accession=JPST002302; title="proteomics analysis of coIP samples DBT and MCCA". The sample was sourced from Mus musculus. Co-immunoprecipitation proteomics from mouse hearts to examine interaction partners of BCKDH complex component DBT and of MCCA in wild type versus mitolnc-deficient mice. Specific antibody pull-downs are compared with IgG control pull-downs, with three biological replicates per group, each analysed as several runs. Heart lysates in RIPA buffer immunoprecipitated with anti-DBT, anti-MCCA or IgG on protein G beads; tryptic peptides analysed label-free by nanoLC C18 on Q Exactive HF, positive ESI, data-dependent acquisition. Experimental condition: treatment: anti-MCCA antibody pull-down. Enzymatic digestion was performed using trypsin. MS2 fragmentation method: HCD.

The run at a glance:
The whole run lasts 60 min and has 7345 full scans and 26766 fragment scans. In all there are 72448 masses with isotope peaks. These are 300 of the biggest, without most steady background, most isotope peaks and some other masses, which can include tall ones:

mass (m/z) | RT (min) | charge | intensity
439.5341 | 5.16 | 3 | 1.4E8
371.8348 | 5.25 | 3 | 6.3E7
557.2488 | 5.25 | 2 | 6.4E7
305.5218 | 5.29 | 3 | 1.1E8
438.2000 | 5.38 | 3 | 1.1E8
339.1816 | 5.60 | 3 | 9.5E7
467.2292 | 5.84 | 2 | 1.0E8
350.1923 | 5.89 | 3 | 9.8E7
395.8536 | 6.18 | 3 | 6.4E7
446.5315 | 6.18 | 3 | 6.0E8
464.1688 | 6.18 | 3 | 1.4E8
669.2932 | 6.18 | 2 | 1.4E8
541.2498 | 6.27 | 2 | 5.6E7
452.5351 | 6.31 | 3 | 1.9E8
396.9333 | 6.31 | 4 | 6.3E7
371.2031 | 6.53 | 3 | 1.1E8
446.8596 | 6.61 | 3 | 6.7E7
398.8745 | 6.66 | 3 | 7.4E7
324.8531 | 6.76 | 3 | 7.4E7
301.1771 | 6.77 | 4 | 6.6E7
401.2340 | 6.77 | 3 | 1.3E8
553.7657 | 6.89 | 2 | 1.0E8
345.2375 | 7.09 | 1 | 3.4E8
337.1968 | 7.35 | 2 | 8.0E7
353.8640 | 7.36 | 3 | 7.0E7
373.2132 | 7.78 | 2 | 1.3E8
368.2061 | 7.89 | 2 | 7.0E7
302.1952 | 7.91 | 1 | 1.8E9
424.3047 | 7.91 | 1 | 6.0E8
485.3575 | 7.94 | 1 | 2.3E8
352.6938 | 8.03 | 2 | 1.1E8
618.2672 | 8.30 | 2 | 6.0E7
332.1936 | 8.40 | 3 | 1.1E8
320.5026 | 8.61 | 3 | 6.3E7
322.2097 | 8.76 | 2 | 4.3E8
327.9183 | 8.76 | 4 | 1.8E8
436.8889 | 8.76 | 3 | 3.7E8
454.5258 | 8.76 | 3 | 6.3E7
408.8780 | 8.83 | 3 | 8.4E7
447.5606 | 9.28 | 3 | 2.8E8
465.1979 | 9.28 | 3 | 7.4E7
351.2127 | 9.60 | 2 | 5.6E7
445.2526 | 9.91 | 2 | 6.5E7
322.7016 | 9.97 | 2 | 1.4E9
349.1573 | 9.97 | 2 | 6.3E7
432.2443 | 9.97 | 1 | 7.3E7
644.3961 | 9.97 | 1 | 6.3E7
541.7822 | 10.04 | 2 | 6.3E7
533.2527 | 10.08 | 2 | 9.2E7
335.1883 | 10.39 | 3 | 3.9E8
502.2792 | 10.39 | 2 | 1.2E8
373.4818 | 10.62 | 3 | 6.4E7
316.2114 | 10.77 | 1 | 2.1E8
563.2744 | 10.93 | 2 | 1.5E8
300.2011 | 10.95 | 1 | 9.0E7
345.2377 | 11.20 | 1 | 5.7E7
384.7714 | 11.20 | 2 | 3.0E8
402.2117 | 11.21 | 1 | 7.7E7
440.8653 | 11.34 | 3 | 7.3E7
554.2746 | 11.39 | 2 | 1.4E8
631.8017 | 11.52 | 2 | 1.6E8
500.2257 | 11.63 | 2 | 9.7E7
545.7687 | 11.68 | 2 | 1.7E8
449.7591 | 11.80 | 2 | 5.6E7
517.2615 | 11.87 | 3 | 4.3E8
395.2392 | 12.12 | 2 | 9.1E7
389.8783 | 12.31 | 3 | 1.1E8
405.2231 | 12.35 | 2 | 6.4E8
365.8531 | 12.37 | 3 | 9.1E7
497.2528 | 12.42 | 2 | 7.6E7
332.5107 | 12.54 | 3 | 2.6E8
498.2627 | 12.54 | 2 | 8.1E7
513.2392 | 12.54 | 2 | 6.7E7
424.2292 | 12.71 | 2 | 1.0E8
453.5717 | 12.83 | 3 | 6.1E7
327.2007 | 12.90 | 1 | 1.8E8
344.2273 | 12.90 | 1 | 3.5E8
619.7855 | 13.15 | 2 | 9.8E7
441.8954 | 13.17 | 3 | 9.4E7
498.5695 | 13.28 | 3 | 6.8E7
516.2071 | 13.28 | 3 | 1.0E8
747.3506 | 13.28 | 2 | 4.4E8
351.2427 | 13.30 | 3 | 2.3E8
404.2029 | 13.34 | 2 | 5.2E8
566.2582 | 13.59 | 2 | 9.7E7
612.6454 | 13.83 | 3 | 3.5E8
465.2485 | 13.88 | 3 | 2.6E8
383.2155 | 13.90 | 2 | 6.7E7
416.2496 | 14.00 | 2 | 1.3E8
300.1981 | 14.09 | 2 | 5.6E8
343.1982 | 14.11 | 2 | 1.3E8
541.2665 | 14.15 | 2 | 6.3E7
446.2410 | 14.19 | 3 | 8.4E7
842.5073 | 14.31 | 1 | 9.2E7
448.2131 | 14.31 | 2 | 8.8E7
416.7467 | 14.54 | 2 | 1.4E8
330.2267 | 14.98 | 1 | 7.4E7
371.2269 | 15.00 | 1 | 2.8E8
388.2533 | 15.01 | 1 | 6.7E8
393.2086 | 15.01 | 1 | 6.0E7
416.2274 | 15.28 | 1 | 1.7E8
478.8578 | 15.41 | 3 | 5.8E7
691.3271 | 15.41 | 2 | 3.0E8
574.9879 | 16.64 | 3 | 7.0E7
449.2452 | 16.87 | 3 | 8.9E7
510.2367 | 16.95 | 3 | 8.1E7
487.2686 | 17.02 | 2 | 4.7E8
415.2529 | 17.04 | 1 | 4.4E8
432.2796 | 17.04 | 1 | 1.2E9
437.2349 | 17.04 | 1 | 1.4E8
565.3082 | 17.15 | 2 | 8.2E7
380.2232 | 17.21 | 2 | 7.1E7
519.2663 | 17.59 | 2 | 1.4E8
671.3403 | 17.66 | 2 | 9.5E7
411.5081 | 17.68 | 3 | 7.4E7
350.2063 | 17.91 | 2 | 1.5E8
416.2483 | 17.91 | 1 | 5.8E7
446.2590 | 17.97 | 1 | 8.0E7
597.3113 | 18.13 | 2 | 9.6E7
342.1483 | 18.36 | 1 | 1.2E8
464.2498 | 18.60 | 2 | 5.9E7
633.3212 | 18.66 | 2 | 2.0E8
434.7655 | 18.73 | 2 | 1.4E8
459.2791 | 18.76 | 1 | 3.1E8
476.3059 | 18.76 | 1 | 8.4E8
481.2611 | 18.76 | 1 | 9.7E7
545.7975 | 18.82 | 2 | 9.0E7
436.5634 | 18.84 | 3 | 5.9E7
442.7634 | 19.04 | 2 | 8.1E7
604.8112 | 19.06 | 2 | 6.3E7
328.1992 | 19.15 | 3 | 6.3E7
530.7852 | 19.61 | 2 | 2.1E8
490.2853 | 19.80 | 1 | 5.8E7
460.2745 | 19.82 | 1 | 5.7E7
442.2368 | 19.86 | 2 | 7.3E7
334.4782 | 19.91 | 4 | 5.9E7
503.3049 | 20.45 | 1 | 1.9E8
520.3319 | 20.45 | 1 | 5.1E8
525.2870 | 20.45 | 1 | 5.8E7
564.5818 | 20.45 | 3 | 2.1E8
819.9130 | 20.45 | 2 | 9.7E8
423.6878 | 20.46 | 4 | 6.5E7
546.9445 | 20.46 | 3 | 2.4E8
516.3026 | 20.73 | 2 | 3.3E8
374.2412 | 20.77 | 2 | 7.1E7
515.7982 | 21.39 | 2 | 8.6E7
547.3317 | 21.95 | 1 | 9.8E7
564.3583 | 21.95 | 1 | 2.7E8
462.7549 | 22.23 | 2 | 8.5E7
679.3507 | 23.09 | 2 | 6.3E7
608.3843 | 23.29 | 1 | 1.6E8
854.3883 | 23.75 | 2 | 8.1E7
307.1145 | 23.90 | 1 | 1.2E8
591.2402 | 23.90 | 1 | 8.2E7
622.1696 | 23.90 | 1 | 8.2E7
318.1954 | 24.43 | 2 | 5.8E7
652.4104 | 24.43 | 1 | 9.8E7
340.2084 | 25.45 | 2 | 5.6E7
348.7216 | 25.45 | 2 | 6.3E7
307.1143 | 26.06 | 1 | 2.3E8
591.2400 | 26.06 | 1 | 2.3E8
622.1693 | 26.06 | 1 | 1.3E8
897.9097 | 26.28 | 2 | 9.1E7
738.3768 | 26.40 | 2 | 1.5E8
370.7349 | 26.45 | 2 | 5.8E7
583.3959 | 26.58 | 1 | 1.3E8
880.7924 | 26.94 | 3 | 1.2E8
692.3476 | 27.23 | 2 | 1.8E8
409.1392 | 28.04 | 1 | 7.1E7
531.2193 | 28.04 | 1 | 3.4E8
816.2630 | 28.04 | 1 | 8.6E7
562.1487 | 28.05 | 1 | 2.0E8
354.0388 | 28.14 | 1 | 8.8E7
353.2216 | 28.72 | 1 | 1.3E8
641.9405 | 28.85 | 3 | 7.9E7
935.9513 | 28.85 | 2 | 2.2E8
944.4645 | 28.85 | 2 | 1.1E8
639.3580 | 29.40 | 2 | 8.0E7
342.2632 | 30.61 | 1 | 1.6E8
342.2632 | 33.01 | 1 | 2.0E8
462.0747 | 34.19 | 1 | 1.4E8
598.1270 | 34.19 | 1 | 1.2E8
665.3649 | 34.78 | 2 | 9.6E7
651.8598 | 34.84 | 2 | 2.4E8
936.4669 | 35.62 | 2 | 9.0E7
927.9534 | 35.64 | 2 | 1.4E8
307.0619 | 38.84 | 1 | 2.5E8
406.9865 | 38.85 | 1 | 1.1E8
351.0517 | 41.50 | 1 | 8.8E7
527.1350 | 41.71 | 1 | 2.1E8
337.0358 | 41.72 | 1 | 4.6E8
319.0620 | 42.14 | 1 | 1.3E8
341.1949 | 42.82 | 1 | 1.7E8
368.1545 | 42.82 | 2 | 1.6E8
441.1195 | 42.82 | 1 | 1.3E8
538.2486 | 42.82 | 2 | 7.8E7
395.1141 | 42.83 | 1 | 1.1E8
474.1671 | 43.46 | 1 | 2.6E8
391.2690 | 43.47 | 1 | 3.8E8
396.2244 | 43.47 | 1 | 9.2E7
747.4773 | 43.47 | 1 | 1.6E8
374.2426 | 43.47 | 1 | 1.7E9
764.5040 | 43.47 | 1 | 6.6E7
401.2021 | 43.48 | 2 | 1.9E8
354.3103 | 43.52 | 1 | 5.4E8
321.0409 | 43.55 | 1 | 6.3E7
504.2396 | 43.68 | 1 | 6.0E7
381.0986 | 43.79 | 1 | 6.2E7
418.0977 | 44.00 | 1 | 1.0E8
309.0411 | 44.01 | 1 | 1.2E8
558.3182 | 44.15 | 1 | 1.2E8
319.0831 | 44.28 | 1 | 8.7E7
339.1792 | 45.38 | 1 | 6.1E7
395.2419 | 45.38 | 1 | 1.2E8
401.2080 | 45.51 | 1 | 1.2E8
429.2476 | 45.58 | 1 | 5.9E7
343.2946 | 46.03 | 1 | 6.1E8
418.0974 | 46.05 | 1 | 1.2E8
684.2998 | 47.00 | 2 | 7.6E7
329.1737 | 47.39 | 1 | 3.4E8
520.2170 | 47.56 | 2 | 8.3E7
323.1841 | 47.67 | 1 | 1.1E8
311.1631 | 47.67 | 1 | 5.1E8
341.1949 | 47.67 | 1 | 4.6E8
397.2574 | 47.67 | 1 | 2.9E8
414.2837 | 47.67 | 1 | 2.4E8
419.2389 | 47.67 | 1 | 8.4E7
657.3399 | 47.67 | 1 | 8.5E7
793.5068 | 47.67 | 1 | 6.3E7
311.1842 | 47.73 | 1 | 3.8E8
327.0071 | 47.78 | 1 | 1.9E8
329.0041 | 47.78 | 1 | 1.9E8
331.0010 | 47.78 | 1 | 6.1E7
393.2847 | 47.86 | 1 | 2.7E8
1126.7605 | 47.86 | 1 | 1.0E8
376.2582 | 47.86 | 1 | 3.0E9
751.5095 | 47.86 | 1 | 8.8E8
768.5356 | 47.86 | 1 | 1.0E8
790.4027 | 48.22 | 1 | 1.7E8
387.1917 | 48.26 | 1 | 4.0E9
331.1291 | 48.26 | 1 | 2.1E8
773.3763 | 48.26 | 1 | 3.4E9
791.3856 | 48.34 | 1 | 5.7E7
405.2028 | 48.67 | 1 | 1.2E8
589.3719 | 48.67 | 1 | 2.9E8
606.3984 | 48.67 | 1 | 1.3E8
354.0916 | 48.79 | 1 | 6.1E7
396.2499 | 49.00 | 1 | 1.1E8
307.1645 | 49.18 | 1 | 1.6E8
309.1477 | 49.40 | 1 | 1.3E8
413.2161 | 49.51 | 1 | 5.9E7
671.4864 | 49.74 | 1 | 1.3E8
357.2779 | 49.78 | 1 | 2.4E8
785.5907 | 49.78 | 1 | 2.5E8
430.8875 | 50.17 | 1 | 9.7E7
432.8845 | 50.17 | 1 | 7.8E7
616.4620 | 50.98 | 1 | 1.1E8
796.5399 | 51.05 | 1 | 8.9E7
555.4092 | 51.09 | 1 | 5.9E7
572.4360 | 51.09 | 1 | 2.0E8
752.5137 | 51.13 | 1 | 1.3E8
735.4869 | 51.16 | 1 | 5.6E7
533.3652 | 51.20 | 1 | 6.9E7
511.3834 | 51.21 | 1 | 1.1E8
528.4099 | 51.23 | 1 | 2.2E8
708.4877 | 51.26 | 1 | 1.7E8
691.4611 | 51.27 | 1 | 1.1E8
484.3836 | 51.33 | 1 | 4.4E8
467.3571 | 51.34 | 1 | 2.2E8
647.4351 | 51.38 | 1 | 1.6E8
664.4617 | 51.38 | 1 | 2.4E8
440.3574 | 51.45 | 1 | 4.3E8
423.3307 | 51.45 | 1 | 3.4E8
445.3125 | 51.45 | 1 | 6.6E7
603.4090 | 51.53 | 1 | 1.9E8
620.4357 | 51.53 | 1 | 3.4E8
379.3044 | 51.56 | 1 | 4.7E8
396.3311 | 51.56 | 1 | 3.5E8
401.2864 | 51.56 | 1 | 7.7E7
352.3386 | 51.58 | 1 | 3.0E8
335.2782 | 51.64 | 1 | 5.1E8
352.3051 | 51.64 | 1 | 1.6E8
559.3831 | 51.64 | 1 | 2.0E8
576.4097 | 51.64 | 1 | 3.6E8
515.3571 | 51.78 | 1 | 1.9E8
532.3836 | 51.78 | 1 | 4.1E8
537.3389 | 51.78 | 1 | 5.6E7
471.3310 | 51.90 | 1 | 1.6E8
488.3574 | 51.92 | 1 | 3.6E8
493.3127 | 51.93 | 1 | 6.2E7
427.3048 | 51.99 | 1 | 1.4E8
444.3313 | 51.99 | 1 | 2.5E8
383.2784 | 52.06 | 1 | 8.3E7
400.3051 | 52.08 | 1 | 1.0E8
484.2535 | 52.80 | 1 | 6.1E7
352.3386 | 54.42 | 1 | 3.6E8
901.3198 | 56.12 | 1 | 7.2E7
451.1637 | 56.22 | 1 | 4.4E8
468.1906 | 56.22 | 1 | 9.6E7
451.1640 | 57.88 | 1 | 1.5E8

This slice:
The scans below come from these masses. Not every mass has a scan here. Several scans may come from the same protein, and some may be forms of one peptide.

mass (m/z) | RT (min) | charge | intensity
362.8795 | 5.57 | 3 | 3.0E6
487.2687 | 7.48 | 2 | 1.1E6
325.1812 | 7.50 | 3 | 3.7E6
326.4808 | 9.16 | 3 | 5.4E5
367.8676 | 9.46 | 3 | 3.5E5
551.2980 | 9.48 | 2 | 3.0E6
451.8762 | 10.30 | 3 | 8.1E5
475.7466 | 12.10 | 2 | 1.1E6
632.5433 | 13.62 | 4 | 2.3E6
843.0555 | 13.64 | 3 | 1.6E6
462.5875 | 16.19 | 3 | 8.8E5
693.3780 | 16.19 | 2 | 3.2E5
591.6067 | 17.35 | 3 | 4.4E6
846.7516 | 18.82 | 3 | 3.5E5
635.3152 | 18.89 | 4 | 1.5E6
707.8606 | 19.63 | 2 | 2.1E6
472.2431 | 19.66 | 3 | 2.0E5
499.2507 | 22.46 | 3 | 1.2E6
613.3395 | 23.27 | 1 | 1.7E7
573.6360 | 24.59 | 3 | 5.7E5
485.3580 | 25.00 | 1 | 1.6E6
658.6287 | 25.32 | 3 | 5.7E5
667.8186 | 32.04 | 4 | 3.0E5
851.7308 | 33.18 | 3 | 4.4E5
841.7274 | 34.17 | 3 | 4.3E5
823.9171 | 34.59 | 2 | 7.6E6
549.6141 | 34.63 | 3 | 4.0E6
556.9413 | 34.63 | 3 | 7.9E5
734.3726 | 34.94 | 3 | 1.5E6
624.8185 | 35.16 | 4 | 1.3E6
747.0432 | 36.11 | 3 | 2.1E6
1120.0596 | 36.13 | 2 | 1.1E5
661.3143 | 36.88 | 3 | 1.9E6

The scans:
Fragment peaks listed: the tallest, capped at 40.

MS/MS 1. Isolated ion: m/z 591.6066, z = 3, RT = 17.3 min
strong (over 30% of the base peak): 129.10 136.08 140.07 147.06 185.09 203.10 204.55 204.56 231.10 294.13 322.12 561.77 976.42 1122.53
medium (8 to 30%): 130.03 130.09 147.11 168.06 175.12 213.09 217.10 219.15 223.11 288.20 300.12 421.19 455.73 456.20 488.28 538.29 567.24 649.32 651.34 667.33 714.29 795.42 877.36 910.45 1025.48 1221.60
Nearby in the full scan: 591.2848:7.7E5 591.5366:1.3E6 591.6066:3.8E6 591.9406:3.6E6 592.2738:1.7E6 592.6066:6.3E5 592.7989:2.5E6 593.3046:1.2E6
Annotated peaks: 147.11 is y1 +K, 538.29 is y4 +EYV, 667.33 is y5 +E, 795.42 is y6 +K, 910.45 is y7 +D, 455.73 is y7(2+), 1025.48 is y8 +D, 1122.53 is y9 +P, 561.77 is y9(2+), 1221.60 is y10 +V, 231.10 is b2 +TE, 129.10 is y1-H2O, 130.09 is y1-NH3, 649.32 is y5-H2O, 213.09 is b2-H2O, 203.10 is a2, 294.13 is C[Propionamide]F-CO internal, 322.12 is C[Propionamide]F internal, 421.19 is C[Propionamide]FV internal, 714.29 is PDDKEE internal, 136.08 is immonium Y
Candidate: TEC[Propionamide]FVPDDKEEYVK
P(correct): 0.75

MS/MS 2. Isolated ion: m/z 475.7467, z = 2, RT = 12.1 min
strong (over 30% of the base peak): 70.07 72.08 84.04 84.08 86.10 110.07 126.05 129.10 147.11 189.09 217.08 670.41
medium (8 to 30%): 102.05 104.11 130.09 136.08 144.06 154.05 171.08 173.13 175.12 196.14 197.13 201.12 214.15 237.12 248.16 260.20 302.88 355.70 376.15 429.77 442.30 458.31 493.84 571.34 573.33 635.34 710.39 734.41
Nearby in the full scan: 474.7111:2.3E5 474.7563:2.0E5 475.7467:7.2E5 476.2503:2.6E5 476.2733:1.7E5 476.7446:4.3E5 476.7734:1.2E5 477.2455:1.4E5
Annotated peaks: 147.11 is y1 +K, 260.20 is y2 +I, 635.34 is y5 +EM[Oxidation]V, 734.41 is y6 +V, 217.08 is b2 +SE, 129.10 is y1-H2O, 130.09 is y1-NH3, 442.30 is y4-CH4SO, 571.34 is y5-CH4SO, 670.41 is y6-CH4SO, 189.09 is a2, 376.15 is VEM[Oxidation] internal, 72.08 is immonium V, 84.04 is immonium E-H2O, 84.08 is immonium K-NH3, 86.10 is immonium L/I, 102.05 is immonium E
Candidate: SEVEM[Oxidation]VIK
P(correct): 0.99

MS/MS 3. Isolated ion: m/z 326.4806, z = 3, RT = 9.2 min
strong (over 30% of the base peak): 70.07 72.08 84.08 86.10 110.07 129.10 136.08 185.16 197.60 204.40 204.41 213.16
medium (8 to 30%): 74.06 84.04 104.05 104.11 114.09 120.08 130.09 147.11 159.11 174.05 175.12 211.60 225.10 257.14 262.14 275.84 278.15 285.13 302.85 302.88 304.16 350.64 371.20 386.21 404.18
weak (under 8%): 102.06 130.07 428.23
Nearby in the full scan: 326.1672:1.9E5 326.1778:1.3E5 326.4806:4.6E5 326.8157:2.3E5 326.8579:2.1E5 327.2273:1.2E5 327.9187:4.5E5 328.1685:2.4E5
Annotated peaks: 147.11 is y1 +K, 74.06 is y1(2+), 278.15 is y2 +M, 285.13 is b2 +HF, 211.60 is b3(2+) +H, 350.64 is b5(2+) +YD, 129.10 is y1-H2O, 130.09 is y1-NH3, 404.18 is b3-H2O, 257.14 is a2, 84.08 is immonium K-NH3, 104.05 is immonium M, 110.07 is immonium H, 120.08 is immonium F, 136.08 is immonium Y
Candidate: HFHYDMK
P(correct): 0.90

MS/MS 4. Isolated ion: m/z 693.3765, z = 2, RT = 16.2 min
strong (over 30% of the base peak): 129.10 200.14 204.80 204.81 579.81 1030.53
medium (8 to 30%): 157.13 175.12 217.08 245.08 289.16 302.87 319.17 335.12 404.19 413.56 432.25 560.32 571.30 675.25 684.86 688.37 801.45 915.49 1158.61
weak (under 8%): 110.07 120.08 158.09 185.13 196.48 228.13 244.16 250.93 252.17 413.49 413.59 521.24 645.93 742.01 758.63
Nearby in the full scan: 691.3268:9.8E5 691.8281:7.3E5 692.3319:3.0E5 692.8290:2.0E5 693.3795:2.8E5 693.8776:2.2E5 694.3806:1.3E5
Annotated peaks: 175.12 is y1 +R, 319.17 is y3 +SG, 432.25 is y4 +I, 560.32 is y5 +Q, 688.37 is y6 +Q, 801.45 is y7 +L, 915.49 is y8 +N, 1030.53 is y9 +D, 1158.61 is y10 +K, 579.81 is y10(2+), 228.13 is b2 +NI, 158.09 is y1-NH3, 571.30 is y10-NH3(2+), 200.14 is a2, 684.86 is parent-NH3(2+)
Candidate: NIKDNLQQISGR
P(correct): 0.99

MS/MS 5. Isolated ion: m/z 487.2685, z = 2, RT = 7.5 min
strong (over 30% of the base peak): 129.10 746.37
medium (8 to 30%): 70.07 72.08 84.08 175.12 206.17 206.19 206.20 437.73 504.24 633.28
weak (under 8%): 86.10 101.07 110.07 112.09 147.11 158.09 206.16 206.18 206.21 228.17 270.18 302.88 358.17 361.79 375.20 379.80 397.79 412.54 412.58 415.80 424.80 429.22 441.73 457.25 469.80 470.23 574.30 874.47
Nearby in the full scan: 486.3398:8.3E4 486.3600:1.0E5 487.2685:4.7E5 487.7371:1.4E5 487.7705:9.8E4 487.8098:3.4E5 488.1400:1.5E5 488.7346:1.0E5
Annotated peaks: 175.12 is y1 +R, 375.20 is y3 +AE, 504.24 is y4 +E, 746.37 is y6 +EI, 228.17 is b2 +KV, 158.09 is y1-NH3, 358.17 is y3-NH3, 72.08 is immonium V, 84.08 is immonium K-NH3, 86.10 is immonium L/I, 112.09 is immonium R-NH3
Candidate: KVEIEAER
P(correct): 0.90

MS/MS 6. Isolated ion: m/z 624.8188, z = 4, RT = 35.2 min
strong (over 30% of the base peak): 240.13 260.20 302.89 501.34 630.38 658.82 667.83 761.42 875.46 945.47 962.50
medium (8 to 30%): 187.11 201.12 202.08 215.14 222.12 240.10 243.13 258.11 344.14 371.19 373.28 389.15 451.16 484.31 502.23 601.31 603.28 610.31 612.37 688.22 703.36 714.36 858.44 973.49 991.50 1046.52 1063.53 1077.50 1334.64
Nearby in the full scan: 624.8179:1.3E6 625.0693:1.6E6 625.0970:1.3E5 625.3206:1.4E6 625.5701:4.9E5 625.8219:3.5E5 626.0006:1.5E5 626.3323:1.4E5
Annotated peaks: 260.20 is y2 +IK, 373.28 is y3 +I, 501.34 is y4 +Q, 630.38 is y5 +E, 761.42 is y6 +M, 875.46 is y7 +N, 962.50 is y8 +S, 1063.53 is y9 +T, 991.50 is b8, 610.31 is b10(2+) +LD, 1334.64 is b11 +D, 667.83 is b11(2+), 484.31 is y4-NH3, 612.37 is y5-H2O, 858.44 is y7-NH3, 945.47 is y8-NH3, 1046.52 is y9-NH3, 240.13 is b2-H2O, 603.28 is b5-H2O, 601.31 is b10-H2O(2+), 658.82 is b11-H2O(2+), 201.12 is VT internal, 202.08 is SN internal, 215.14 is LE-CO internal, 240.10 is EQ-H2O internal, 243.13 is LE internal, 258.11 is EQ internal, 344.14 is LDD internal, 371.19 is EQI internal, 389.15 is MEQ internal, 502.23 is MEQI internal
Candidate: EKSEFKLELDDVTSNMEQIIK
P(correct): 0.99

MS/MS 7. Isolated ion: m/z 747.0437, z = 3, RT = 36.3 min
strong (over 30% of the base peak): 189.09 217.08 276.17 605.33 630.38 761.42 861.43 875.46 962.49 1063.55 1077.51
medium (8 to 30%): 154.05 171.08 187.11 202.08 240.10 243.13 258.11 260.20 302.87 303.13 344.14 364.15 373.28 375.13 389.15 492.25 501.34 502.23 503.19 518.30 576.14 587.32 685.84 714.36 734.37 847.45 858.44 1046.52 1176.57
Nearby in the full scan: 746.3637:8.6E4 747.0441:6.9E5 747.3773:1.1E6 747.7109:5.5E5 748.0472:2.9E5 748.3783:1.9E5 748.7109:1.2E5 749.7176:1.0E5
Relative to scan 6, the neutral mass is about 257.14 Da lighter. Shared peaks include that scan's y2, y3, y4, y5, y6, y7 and y9. Moved by the same mass: scan 6's b8 to 734.37 (b6 here), b11 to 1077.51 (b9 here).
Annotated peaks: 260.20 is y2 +IK, 373.28 is y3 +I, 501.34 is y4 +Q, 630.38 is y5 +E, 761.42 is y6 +M, 875.46 is y7 +N, 1063.55 is y9 +TS, 217.08 is b2 +SE, 364.15 is b3 +F, 492.25 is b4 +K, 605.33 is b5 +L, 734.37 is b6 +E, 847.45 is b7 +L, 1077.51 is b9 +DD, 1176.57 is b10 +V, 858.44 is y7-NH3, 1046.52 is y9-NH3, 587.32 is b5-H2O, 189.09 is a2, 202.08 is SN internal, 240.10 is EQ-H2O internal, 243.13 is LE internal, 258.11 is EQ internal, 276.17 is FK internal, 303.13 is TSN internal, 344.14 is LDD internal, 375.13 is NME internal, 389.15 is MEQ internal, 502.23 is MEQI internal, 503.19 is NMEQ internal, 518.30 is EFKL internal
Candidate: SEFKLELDDVTSNMEQIIK
P(correct): 0.99

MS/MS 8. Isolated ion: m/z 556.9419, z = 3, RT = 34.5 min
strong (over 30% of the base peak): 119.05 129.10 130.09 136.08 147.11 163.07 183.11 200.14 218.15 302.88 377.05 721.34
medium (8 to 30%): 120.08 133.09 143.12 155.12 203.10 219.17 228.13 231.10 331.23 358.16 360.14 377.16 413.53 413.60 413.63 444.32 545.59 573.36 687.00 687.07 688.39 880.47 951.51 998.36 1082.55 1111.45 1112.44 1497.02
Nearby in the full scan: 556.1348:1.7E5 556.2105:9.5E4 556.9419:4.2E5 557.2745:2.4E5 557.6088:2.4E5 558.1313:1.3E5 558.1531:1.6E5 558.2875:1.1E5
Annotated peaks: 147.11 is y1 +K, 218.15 is y2 +A, 331.23 is y3 +I, 444.32 is y4 +I, 573.36 is y5 +E, 880.47 is y8 +GLD[Cation:Na], 951.51 is y9 +A, 1082.55 is y10 +M, 721.34 is y13(2+) +TEE, 228.13 is b2 +NL, 129.10 is y1-H2O, 130.09 is y1-NH3, 200.14 is a2, 360.14 is TEE internal
Candidate: NLTEEMAGLDEIIAK plus a sodium ion in place of a proton (+21.982 Da), site not determined
P(correct): 0.90

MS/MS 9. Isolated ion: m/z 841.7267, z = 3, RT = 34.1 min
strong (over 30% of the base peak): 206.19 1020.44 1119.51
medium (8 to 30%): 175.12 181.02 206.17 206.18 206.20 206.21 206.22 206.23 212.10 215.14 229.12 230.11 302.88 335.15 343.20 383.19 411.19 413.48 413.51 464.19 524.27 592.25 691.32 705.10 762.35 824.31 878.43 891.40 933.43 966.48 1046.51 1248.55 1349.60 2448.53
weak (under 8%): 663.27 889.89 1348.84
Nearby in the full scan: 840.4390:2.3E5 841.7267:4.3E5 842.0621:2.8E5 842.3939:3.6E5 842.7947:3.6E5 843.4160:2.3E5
Annotated peaks: 175.12 is y1 +R, 335.15 is y2 +C[Carbamidomethyl], 464.19 is y3 +E, 592.25 is y4 +Q, 691.32 is y5 +V, 762.35 is y6 +A, 891.40 is y7 +E, 1020.44 is y8 +E, 1119.51 is y9 +V, 1248.55 is y10 +E, 1349.60 is y11 +T, 933.43 is b8, 1046.51 is b9 +L, 343.20 is LTQ internal
Candidate: KMESDLTQLQTEVEEAVQEC[Carbamidomethyl]R
P(correct): 0.99

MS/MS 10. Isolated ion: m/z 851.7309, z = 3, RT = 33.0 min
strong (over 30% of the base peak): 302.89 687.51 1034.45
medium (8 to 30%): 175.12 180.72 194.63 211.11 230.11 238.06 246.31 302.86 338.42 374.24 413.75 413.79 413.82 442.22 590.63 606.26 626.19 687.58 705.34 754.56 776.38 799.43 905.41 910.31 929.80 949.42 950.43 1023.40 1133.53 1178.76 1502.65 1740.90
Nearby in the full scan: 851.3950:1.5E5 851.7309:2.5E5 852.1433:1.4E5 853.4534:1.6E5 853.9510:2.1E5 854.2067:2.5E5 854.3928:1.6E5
Annotated peaks: 175.12 is y1 +R, 606.26 is y4 +QE[Methyl]C[Carbamidomethyl], 705.34 is y5 +V, 776.38 is y6 +A, 905.41 is y7 +E, 1034.45 is y8 +E, 1133.53 is y9 +V, 949.42 is b8, 950.43 is b8 isotope
Candidate: KM[Oxidation]ESDLTQLQTEVEEAVQE[Methyl]C[Carbamidomethyl]R
P(correct): 0.40

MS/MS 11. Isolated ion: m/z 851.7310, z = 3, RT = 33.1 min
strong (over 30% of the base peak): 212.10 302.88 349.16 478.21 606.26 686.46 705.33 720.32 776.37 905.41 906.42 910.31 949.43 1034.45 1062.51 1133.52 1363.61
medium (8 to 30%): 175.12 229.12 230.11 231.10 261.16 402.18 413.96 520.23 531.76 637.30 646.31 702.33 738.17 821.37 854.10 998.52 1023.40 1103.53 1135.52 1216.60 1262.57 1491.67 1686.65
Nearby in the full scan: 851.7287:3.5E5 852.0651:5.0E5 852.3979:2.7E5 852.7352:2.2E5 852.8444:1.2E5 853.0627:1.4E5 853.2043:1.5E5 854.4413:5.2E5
Annotated peaks: 175.12 is y1 +R, 349.16 is y2 +C[Propionamide], 478.21 is y3 +E, 606.26 is y4 +Q, 705.33 is y5 +V, 776.37 is y6 +A, 905.41 is y7 +E, 1034.45 is y8 +E, 1133.52 is y9 +V, 1262.57 is y10 +E, 1363.61 is y11 +T, 1491.67 is y12 +Q, 720.32 is b6, 821.37 is b7 +T, 949.43 is b8 +Q, 1062.51 is b9 +L, 531.76 is b9(2+), 646.31 is b11(2+) +QT, 231.10 is y3-NH3(2+), 402.18 is b7-H2O(2+), 998.52 is b9-CH4SO, 637.30 is b11-H2O(2+), 702.33 is b12-NH3(2+), 212.10 is TQ-H2O internal, 229.12 is DL internal, 230.11 is TQ internal
Candidate: KM[Oxidation]ESDLTQLQTEVEEAVQEC[Propionamide]R
P(correct): 0.90

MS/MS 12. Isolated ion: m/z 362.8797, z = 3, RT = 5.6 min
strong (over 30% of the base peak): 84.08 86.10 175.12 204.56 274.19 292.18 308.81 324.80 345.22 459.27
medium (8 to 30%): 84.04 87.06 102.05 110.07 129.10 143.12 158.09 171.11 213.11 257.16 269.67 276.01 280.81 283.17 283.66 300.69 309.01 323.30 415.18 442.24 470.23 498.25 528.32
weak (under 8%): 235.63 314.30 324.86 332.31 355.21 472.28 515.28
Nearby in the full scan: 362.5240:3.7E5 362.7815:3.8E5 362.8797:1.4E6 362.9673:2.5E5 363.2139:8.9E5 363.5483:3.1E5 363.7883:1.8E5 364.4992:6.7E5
Annotated peaks: 175.12 is y1 +R, 274.19 is y2 +V, 345.22 is y3 +A, 459.27 is y4 +N, 129.10 is b2(2+) +KK, 515.28 is b4 +EE, 158.09 is y1-NH3, 257.16 is y2-NH3, 442.24 is y4-NH3, 498.25 is b4-NH3, 143.12 is AV-CO internal, 171.11 is AV internal, 84.04 is immonium E-H2O, 84.08 is immonium K-NH3, 86.10 is immonium L/I, 87.06 is immonium N, 102.05 is immonium E
Candidate: KKEELNAVR
P(correct): 0.99

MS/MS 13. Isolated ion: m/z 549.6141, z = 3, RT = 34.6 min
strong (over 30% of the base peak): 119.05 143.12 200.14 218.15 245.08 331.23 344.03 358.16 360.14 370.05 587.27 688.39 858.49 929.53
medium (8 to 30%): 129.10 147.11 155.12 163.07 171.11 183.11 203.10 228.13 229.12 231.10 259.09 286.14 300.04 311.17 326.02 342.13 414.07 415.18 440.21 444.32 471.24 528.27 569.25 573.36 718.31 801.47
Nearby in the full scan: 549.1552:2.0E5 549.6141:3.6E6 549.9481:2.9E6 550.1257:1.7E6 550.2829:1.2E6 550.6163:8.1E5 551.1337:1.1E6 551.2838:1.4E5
Against scan 8, this peptide measures about 21.98 Da lighter. Recurring here: that scan's b2, y1, y2, y3, y4 and y5. Moved by the same mass: that scan's y8 to 858.49, y9 to 929.53.
Annotated peaks: 147.11 is y1 +K, 218.15 is y2 +A, 331.23 is y3 +I, 444.32 is y4 +I, 573.36 is y5 +E, 688.39 is y6 +D, 801.47 is y7 +L, 858.49 is y8 +G, 929.53 is y9 +A, 228.13 is b2 +NL, 587.27 is b5 +TEE, 718.31 is b6 +M, 129.10 is y1-H2O, 311.17 is b3-H2O, 440.21 is b4-H2O, 569.25 is b5-H2O, 200.14 is a2, 143.12 is GL-CO internal, 171.11 is GL internal, 203.10 is TE-CO internal, 229.12 is LD internal, 231.10 is TE internal, 245.08 is DE internal, 259.09 is EE internal, 286.14 is GLD internal, 342.13 is TEE-H2O internal, 358.16 is LDE internal, 360.14 is TEE internal, 415.18 is GLDE internal, 471.24 is LDEI internal
Candidate: NLTEEMAGLDEIIAK
P(correct): 0.99

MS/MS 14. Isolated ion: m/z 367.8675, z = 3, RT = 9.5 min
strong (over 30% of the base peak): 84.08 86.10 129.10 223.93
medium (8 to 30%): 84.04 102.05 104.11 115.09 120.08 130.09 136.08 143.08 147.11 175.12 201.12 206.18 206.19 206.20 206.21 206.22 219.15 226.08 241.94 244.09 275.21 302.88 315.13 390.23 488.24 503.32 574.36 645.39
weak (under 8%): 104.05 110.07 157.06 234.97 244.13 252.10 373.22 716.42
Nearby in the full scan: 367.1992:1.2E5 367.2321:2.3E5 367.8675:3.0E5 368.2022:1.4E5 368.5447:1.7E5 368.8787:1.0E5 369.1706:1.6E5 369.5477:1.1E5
Annotated peaks: 147.11 is y1 +K, 275.21 is y2 +K, 390.23 is y3 +D, 503.32 is y4 +L, 574.36 is y5 +A, 645.39 is y6 +A, 716.42 is y7 +A, 244.09 is b2 +[Acetyl]-SN, 315.13 is b3 +A, 129.10 is y1-H2O, 130.09 is y1-NH3, 226.08 is b2-H2O, 102.05 is a1, 84.08 is immonium K-NH3, 86.10 is immonium L/I
Candidate: [Acetyl]-SNAAAAALDKK
P(correct): 0.90

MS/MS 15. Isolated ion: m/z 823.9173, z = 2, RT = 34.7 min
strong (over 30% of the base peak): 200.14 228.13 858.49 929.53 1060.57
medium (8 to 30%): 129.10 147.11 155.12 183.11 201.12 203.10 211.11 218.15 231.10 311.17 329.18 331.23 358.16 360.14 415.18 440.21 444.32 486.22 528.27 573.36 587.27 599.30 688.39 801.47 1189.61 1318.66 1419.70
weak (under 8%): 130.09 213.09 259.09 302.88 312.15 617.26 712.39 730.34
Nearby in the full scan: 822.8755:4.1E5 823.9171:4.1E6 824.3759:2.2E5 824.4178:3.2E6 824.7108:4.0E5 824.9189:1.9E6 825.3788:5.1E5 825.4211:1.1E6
The same neutral mass as scan 13, at another charge and at about the same time. Shared peaks include that scan's y2, y3, y4, y5, y6, y7, y8 and y9.
Annotated peaks: 147.11 is y1 +K, 218.15 is y2 +A, 331.23 is y3 +I, 444.32 is y4 +I, 573.36 is y5 +E, 688.39 is y6 +D, 801.47 is y7 +L, 858.49 is y8 +G, 929.53 is y9 +A, 1060.57 is y10 +M, 1189.61 is y11 +E, 1318.66 is y12 +E, 1419.70 is y13 +T, 228.13 is b2 +NL, 329.18 is b3 +T, 587.27 is b5 +EE, 129.10 is y1-H2O, 130.09 is y1-NH3, 201.12 is y2-NH3, 211.11 is b2-NH3, 311.17 is b3-H2O, 312.15 is b3-NH3, 440.21 is b4-H2O, 200.14 is a2, 203.10 is TE-CO internal, 213.09 is TE-H2O internal, 231.10 is TE internal, 259.09 is EE internal, 358.16 is LDE internal, 360.14 is TEE internal, 415.18 is GLDE internal
Candidate: NLTEEMAGLDEIIAK
P(correct): 0.99

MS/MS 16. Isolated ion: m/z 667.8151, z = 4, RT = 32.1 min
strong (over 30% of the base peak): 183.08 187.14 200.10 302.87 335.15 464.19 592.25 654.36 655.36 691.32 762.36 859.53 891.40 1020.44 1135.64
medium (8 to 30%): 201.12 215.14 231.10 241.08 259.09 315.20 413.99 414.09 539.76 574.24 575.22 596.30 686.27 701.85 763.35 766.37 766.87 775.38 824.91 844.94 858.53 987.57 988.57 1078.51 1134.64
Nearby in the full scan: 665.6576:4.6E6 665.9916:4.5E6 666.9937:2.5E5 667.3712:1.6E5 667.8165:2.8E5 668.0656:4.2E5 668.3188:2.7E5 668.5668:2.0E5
Compared with scan 9, the neutral mass is about 145.07 Da heavier. Shared peaks include scan 9's y2, y3, y4, y5, y6, y7 and y8. Moved by the same mass: that scan's b8 to 1078.51 (b9 here).
Annotated peaks: 335.15 is y2 +C[Carbamidomethyl]R, 464.19 is y3 +E, 592.25 is y4 +Q, 691.32 is y5 +V, 762.36 is y6 +A, 891.40 is y7 +E, 1020.44 is y8 +E, 1078.51 is b9, 539.76 is b9(2+), 596.30 is b10(2+) +L, 775.38 is b13(2+) +QTE, 824.91 is b14(2+) +V, 574.24 is y4-H2O, 575.22 is y4-NH3, 701.85 is b12-H2O(2+), 766.37 is b13-H2O(2+), 766.87 is b13-NH3(2+), 187.14 is LT-CO internal, 215.14 is LT internal, 231.10 is TQ[Deamidated] internal, 241.08 is EE-H2O internal, 259.09 is EE internal
Candidate: KKM[Oxidation]ESDLTQ[Deamidated]LQTEVEEAVQEC[Carbamidomethyl]R
P(correct): 0.80

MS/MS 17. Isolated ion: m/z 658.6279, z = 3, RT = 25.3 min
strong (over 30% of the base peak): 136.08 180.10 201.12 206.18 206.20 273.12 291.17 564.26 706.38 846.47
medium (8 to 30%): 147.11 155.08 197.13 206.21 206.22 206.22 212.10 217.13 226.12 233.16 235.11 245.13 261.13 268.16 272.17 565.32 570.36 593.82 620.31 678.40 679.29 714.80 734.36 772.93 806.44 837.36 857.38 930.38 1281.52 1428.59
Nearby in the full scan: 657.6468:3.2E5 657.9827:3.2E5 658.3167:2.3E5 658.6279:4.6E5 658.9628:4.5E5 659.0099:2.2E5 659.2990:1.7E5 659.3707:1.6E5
Annotated peaks: no assignments
Candidate: unidentified

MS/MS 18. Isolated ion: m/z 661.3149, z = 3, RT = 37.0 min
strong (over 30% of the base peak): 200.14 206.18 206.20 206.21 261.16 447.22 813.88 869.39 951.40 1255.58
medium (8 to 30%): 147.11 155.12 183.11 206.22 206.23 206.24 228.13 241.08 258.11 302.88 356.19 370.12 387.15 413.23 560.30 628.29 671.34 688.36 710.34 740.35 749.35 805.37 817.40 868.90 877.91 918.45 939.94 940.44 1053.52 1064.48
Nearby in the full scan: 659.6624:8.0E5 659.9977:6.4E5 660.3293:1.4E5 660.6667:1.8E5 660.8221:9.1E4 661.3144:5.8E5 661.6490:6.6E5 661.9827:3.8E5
Annotated peaks: no assignments
Candidate: no confident match

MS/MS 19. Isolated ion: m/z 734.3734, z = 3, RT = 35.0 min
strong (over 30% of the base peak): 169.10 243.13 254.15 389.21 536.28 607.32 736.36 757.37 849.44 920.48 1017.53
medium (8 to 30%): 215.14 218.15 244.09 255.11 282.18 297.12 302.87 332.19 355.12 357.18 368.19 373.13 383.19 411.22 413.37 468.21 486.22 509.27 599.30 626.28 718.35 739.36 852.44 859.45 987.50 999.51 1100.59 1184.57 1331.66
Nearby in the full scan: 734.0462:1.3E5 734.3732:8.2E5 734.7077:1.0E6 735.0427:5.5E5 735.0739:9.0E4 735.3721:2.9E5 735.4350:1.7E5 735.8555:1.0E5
Annotated peaks: 218.15 is y2 +AK, 332.19 is y3 +N, 389.21 is y4 +G, 536.28 is y5 +F, 607.32 is y6 +A, 736.36 is y7 +E, 849.44 is y8 +L, 920.48 is y9 +A, 1017.53 is y10 +P, 509.27 is y10(2+), 1331.66 is y13 +Q[Deamidated]AN, 757.37 is b7, 999.51 is b9 +IQ[Deamidated], 1184.57 is b11 +AN, 718.35 is y7-H2O, 254.15 is b3-H2O, 383.19 is b4-H2O, 626.28 is b6-H2O, 739.36 is b7-H2O, 852.44 is b8-H2O, 169.10 is PA internal, 215.14 is TL internal, 243.13 is LE internal, 244.09 is DQ internal, 282.18 is PAL internal, 355.12 is EDQ-H2O internal, 357.18 is DQI internal, 373.13 is EDQ internal, 411.22 is PALE internal, 486.22 is LEDQ internal
Candidate: GTLEDQIIQ[Deamidated]ANPALEAFGNAK
P(correct): 0.80
Alternatives: GTLEDQIIQAN[Deamidated]PALEAFGNAK (0.15)
Same sequence; the site is what is uncertain.

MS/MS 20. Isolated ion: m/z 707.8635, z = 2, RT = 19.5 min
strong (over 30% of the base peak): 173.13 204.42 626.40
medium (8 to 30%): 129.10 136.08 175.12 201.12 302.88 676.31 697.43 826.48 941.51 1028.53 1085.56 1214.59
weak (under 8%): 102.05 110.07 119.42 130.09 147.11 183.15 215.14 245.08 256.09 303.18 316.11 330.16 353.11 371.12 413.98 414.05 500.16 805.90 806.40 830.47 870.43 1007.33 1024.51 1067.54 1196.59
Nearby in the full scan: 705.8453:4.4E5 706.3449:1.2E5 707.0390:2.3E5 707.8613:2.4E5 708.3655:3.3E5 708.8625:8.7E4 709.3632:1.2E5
Annotated peaks: 175.12 is y1 +R, 303.18 is y2 +Q, 626.40 is y5 +PLL, 697.43 is y6 +A, 826.48 is y7 +E, 941.51 is y8 +D, 1028.53 is y9 +S, 1085.56 is y10 +G, 1214.59 is y11 +E, 201.12 is b2 +SL, 330.16 is b3 +E, 1067.54 is y10-H2O, 1196.59 is y11-H2O, 173.13 is a2, 245.08 is DE internal, 316.11 is DEA internal, 102.05 is immonium E
Candidate: SLEGSDEAPLLQR
P(correct): 0.99

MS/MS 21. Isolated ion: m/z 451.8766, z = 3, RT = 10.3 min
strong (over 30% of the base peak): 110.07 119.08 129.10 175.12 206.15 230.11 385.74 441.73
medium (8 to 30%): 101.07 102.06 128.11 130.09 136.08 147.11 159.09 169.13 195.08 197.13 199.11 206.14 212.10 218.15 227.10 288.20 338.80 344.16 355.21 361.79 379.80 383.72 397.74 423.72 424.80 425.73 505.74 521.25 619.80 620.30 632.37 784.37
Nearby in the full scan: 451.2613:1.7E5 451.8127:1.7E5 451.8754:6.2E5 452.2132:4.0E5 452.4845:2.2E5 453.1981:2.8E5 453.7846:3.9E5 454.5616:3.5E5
Annotated peaks: 147.11 is y1 +K, 218.15 is y2 +A, 355.21 is y3 +H, 784.37 is y6 +NWE, 505.74 is y8(2+) +PE, 230.11 is b2 +TQ, 344.16 is b3 +N, 129.10 is y1-H2O, 130.09 is y1-NH3, 212.10 is b2-H2O, 101.07 is immonium Q, 102.06 is immonium E, 110.07 is immonium H, 159.09 is immonium W
Candidate: TQNPENWEHAK
P(correct): 0.99

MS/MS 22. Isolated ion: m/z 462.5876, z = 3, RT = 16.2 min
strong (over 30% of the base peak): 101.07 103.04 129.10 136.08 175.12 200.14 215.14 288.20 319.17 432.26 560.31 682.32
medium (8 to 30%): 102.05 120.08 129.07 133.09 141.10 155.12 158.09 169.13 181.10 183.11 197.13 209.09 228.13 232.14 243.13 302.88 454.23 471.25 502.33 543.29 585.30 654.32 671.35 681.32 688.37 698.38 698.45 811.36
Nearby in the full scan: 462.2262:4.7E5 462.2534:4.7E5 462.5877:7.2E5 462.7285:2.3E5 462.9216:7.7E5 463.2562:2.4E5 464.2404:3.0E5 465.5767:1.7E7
The same neutral mass as scan 4, in a different charge state and at about the same time. The peaks in common include scan 4's b2, y1, y3, y4, y5 and y6.
Annotated peaks: 175.12 is y1 +R, 232.14 is y2 +G, 319.17 is y3 +S, 432.26 is y4 +I, 560.31 is y5 +Q, 688.37 is y6 +Q, 228.13 is b2 +NI, 471.25 is b4 +KD, 585.30 is b5 +N, 698.38 is b6 +L, 158.09 is y1-NH3, 543.29 is y5-NH3, 671.35 is y6-NH3, 454.23 is b4-NH3, 200.14 is a2, 101.07 is immonium Q
Candidate: NIKDNLQQISGR
P(correct): 0.99

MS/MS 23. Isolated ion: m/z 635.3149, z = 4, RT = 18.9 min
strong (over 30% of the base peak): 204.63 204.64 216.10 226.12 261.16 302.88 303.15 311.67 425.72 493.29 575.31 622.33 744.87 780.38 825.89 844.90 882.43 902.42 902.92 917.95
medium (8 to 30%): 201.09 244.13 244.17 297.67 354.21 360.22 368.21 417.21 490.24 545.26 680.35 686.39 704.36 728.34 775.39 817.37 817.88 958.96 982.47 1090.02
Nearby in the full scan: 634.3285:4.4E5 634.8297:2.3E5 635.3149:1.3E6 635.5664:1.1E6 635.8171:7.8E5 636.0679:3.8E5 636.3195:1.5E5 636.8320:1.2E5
Annotated peaks: 261.16 is y2 +NK, 360.22 is y3 +V, 575.31 is y5 +SQ, 704.36 is y6 +E, 775.39 is y7 +A, 680.35 is y12(2+), 744.87 is y13(2+) +E, 780.38 is y14(2+) +A, 844.90 is y15(2+) +E, 902.42 is y16(2+) +D, 958.96 is y17(2+) +L, 728.34 is y19(3+) +HE, 493.29 is b4, 622.33 is b5 +E, 311.67 is b5(2+), 368.21 is b6(2+) +L, 425.72 is b7(2+) +D, 490.24 is b8(2+) +E, 825.89 is b14(2+), 882.43 is b15(2+) +I, 917.95 is b16(2+) +A, 982.47 is b17(2+) +E, 1090.02 is b19(2+) +SQ, 244.13 is y2-NH3, 303.15 is b5-NH3(2+), 417.21 is b7-NH3(2+), 817.37 is b14-NH3(2+), 201.09 is EA internal, 216.10 is SQ internal, 817.88 is b14-NH3(2+) isotope, 902.92 is y16(2+) isotope
Candidate: KVQHELDEAEERADIAESQVNK
P(correct): 0.99

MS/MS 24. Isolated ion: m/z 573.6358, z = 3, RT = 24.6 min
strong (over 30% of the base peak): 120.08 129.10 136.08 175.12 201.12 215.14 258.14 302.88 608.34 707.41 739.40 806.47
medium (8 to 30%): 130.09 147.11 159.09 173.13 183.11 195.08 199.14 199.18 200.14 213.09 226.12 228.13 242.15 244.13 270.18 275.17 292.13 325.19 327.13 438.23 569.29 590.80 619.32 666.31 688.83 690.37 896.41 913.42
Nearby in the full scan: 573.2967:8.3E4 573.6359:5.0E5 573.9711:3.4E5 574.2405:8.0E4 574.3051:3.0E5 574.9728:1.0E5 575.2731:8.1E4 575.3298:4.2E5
Annotated peaks: 147.11 is y1 +K, 275.17 is y2 +Q, 438.23 is y3 +Y, 608.34 is y5 +GL, 707.41 is y6 +V, 806.47 is y7 +V, 244.13 is b2 +N[Deamidated]K, 569.29 is b5 +DPL, 913.42 is b8 +NET, 129.10 is y1-H2O, 130.09 is y1-NH3, 258.14 is y2-NH3, 226.12 is b2-H2O, 666.31 is b6-NH3, 173.13 is TV-CO internal, 183.11 is TV-H2O internal, 199.14 is VV internal, 200.14 is LN-CO internal, 201.12 is TV internal, 213.09 is DP internal, 228.13 is LN internal, 270.18 is VGL internal, 292.13 is YQ internal, 325.19 is PLN internal, 136.08 is immonium Y
Candidate: N[Deamidated]KDPLNETVVGLYQK
P(correct): 0.85
Alternatives: NKDPLN[Deamidated]ETVVGLYQK (0.10)
Same sequence; the site is what is uncertain.

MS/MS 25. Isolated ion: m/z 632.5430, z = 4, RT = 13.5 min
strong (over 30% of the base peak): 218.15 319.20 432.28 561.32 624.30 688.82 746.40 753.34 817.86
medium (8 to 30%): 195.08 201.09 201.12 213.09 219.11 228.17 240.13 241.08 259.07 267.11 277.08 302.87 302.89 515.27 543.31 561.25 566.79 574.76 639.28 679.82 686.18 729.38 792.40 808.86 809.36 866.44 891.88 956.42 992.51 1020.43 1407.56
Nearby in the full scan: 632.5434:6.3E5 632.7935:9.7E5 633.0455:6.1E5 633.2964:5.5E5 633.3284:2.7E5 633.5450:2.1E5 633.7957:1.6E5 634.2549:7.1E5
Annotated peaks: 218.15 is y2 +AK, 319.20 is y3 +T, 432.28 is y4 +L, 561.32 is y5 +E, 746.40 is y7 +NA, 228.17 is b2 +VK, 566.79 is b9(2+), 624.30 is b10(2+) +D, 688.82 is b11(2+) +E, 753.34 is b12(2+) +E, 817.86 is b13(2+) +E, 201.12 is y2-NH3, 543.31 is y5-H2O, 729.38 is y7-NH3, 679.82 is b11-H2O(2+), 808.86 is b13-H2O(2+), 201.09 is AE internal, 259.07 is EM[Oxidation]-H2O internal, 277.08 is EM[Oxidation] internal, 809.36 is b13-H2O(2+) isotope
Candidate: VKEM[Oxidation]TERLEDEEEM[Oxidation]NAELTAK
P(correct): 0.99

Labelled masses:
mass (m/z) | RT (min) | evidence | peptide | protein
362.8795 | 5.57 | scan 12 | KKEELNAVR | Dmd
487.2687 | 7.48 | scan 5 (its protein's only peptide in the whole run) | KVEIEAER | Chd7 (rests on one peptide)
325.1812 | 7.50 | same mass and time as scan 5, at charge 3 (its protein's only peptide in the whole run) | KVEIEAER | Chd7 (rests on one peptide)
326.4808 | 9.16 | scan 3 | HFHYDMK | Dmd
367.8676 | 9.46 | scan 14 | [Acetyl]-SNAAAAALDKK | Myh6 (or a close relative)
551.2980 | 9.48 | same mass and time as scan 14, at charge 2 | [Acetyl]-SNAAAAALDKK | Myh6 (or a close relative)
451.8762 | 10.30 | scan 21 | TQNPENWEHAK | Dmd
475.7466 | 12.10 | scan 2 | SEVEM[Oxidation]VIK | Dmd
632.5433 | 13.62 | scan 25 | VKEM[Oxidation]TERLEDEEEM[Oxidation]NAELTAK | Myh6 (or a close relative)
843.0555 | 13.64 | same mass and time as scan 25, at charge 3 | VKEM[Oxidation]TERLEDEEEM[Oxidation]NAELTAK | Myh6 (or a close relative)
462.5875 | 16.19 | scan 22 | NIKDNLQQISGR | Dmd
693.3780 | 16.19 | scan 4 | NIKDNLQQISGR | Dmd
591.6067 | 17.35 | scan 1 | TEC[Propionamide]FVPDDKEEYVK (uncertain) | Myh6, if the peptide is right
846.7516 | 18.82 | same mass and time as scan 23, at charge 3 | KVQHELDEAEERADIAESQVNK | Myh6 (or a close relative)
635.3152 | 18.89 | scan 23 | KVQHELDEAEERADIAESQVNK | Myh6 (or a close relative)
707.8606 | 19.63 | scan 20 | SLEGSDEAPLLQR | Dmd
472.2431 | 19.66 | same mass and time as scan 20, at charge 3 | SLEGSDEAPLLQR | Dmd
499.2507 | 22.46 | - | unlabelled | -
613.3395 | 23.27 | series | probably a PEG-type polymer or detergent, one of a series 44.026 Da apart in neutral mass | -
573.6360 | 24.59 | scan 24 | N[Deamidated]KDPLNETVVGLYQK (site uncertain) | Myh6 (or a close relative)
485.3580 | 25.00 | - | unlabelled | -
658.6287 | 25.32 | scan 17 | unlabelled | -
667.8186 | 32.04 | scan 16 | KKM[Oxidation]ESDLTQ[Deamidated]LQTEVEEAVQEC[Carbamidomethyl]R (uncertain) | Myh6, if the peptide is right
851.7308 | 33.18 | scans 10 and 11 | KM[Oxidation]ESDLTQLQTEVEEAVQEC[Propionamide]R | Myh6
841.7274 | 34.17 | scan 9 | KMESDLTQLQTEVEEAVQEC[Carbamidomethyl]R | Myh6
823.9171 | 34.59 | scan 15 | NLTEEMAGLDEIIAK | Myh6
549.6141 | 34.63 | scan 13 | NLTEEMAGLDEIIAK | Myh6
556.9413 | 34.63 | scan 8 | NLTEEMAGLDEIIAK plus a sodium ion in place of a proton (+21.982 Da), site not determined | Myh6
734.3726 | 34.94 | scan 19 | GTLEDQIIQ[Deamidated]ANPALEAFGNAK (site uncertain) | Myh6 (or a close relative)
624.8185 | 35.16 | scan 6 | EKSEFKLELDDVTSNMEQIIK | Myh6 (or a close relative)
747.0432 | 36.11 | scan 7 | SEFKLELDDVTSNMEQIIK | Myh6 (or a close relative)
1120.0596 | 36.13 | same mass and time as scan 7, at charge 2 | SEFKLELDDVTSNMEQIIK | Myh6 (or a close relative)
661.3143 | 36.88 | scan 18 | unlabelled | -

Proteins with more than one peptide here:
- Scans 2, 3, 4, 12, 20, 21 and 22: 6 peptides of Dystrophin (Dmd, P11531). These scans cover residues 1519-1526, 1924-1932, 2042-2053, 2110-2116, 2132-2142 and 2758-2770 of its 3678 residues.
- Scans 6, 7, 8, 9, 11, 13, 14, 15, 19, 23, 24 and 25: 9 peptides of Myosin-6 (Myh6, Q02566). These scans cover residues 215-235, 598-612, 921-941, 979-993, 1222-1242, 1437-1447, 1731-1751 and 1900-1921 of its 1938 residues. 7 of the peptides could also come from a close relative. Scans 1, 10 and 16 may belong here too.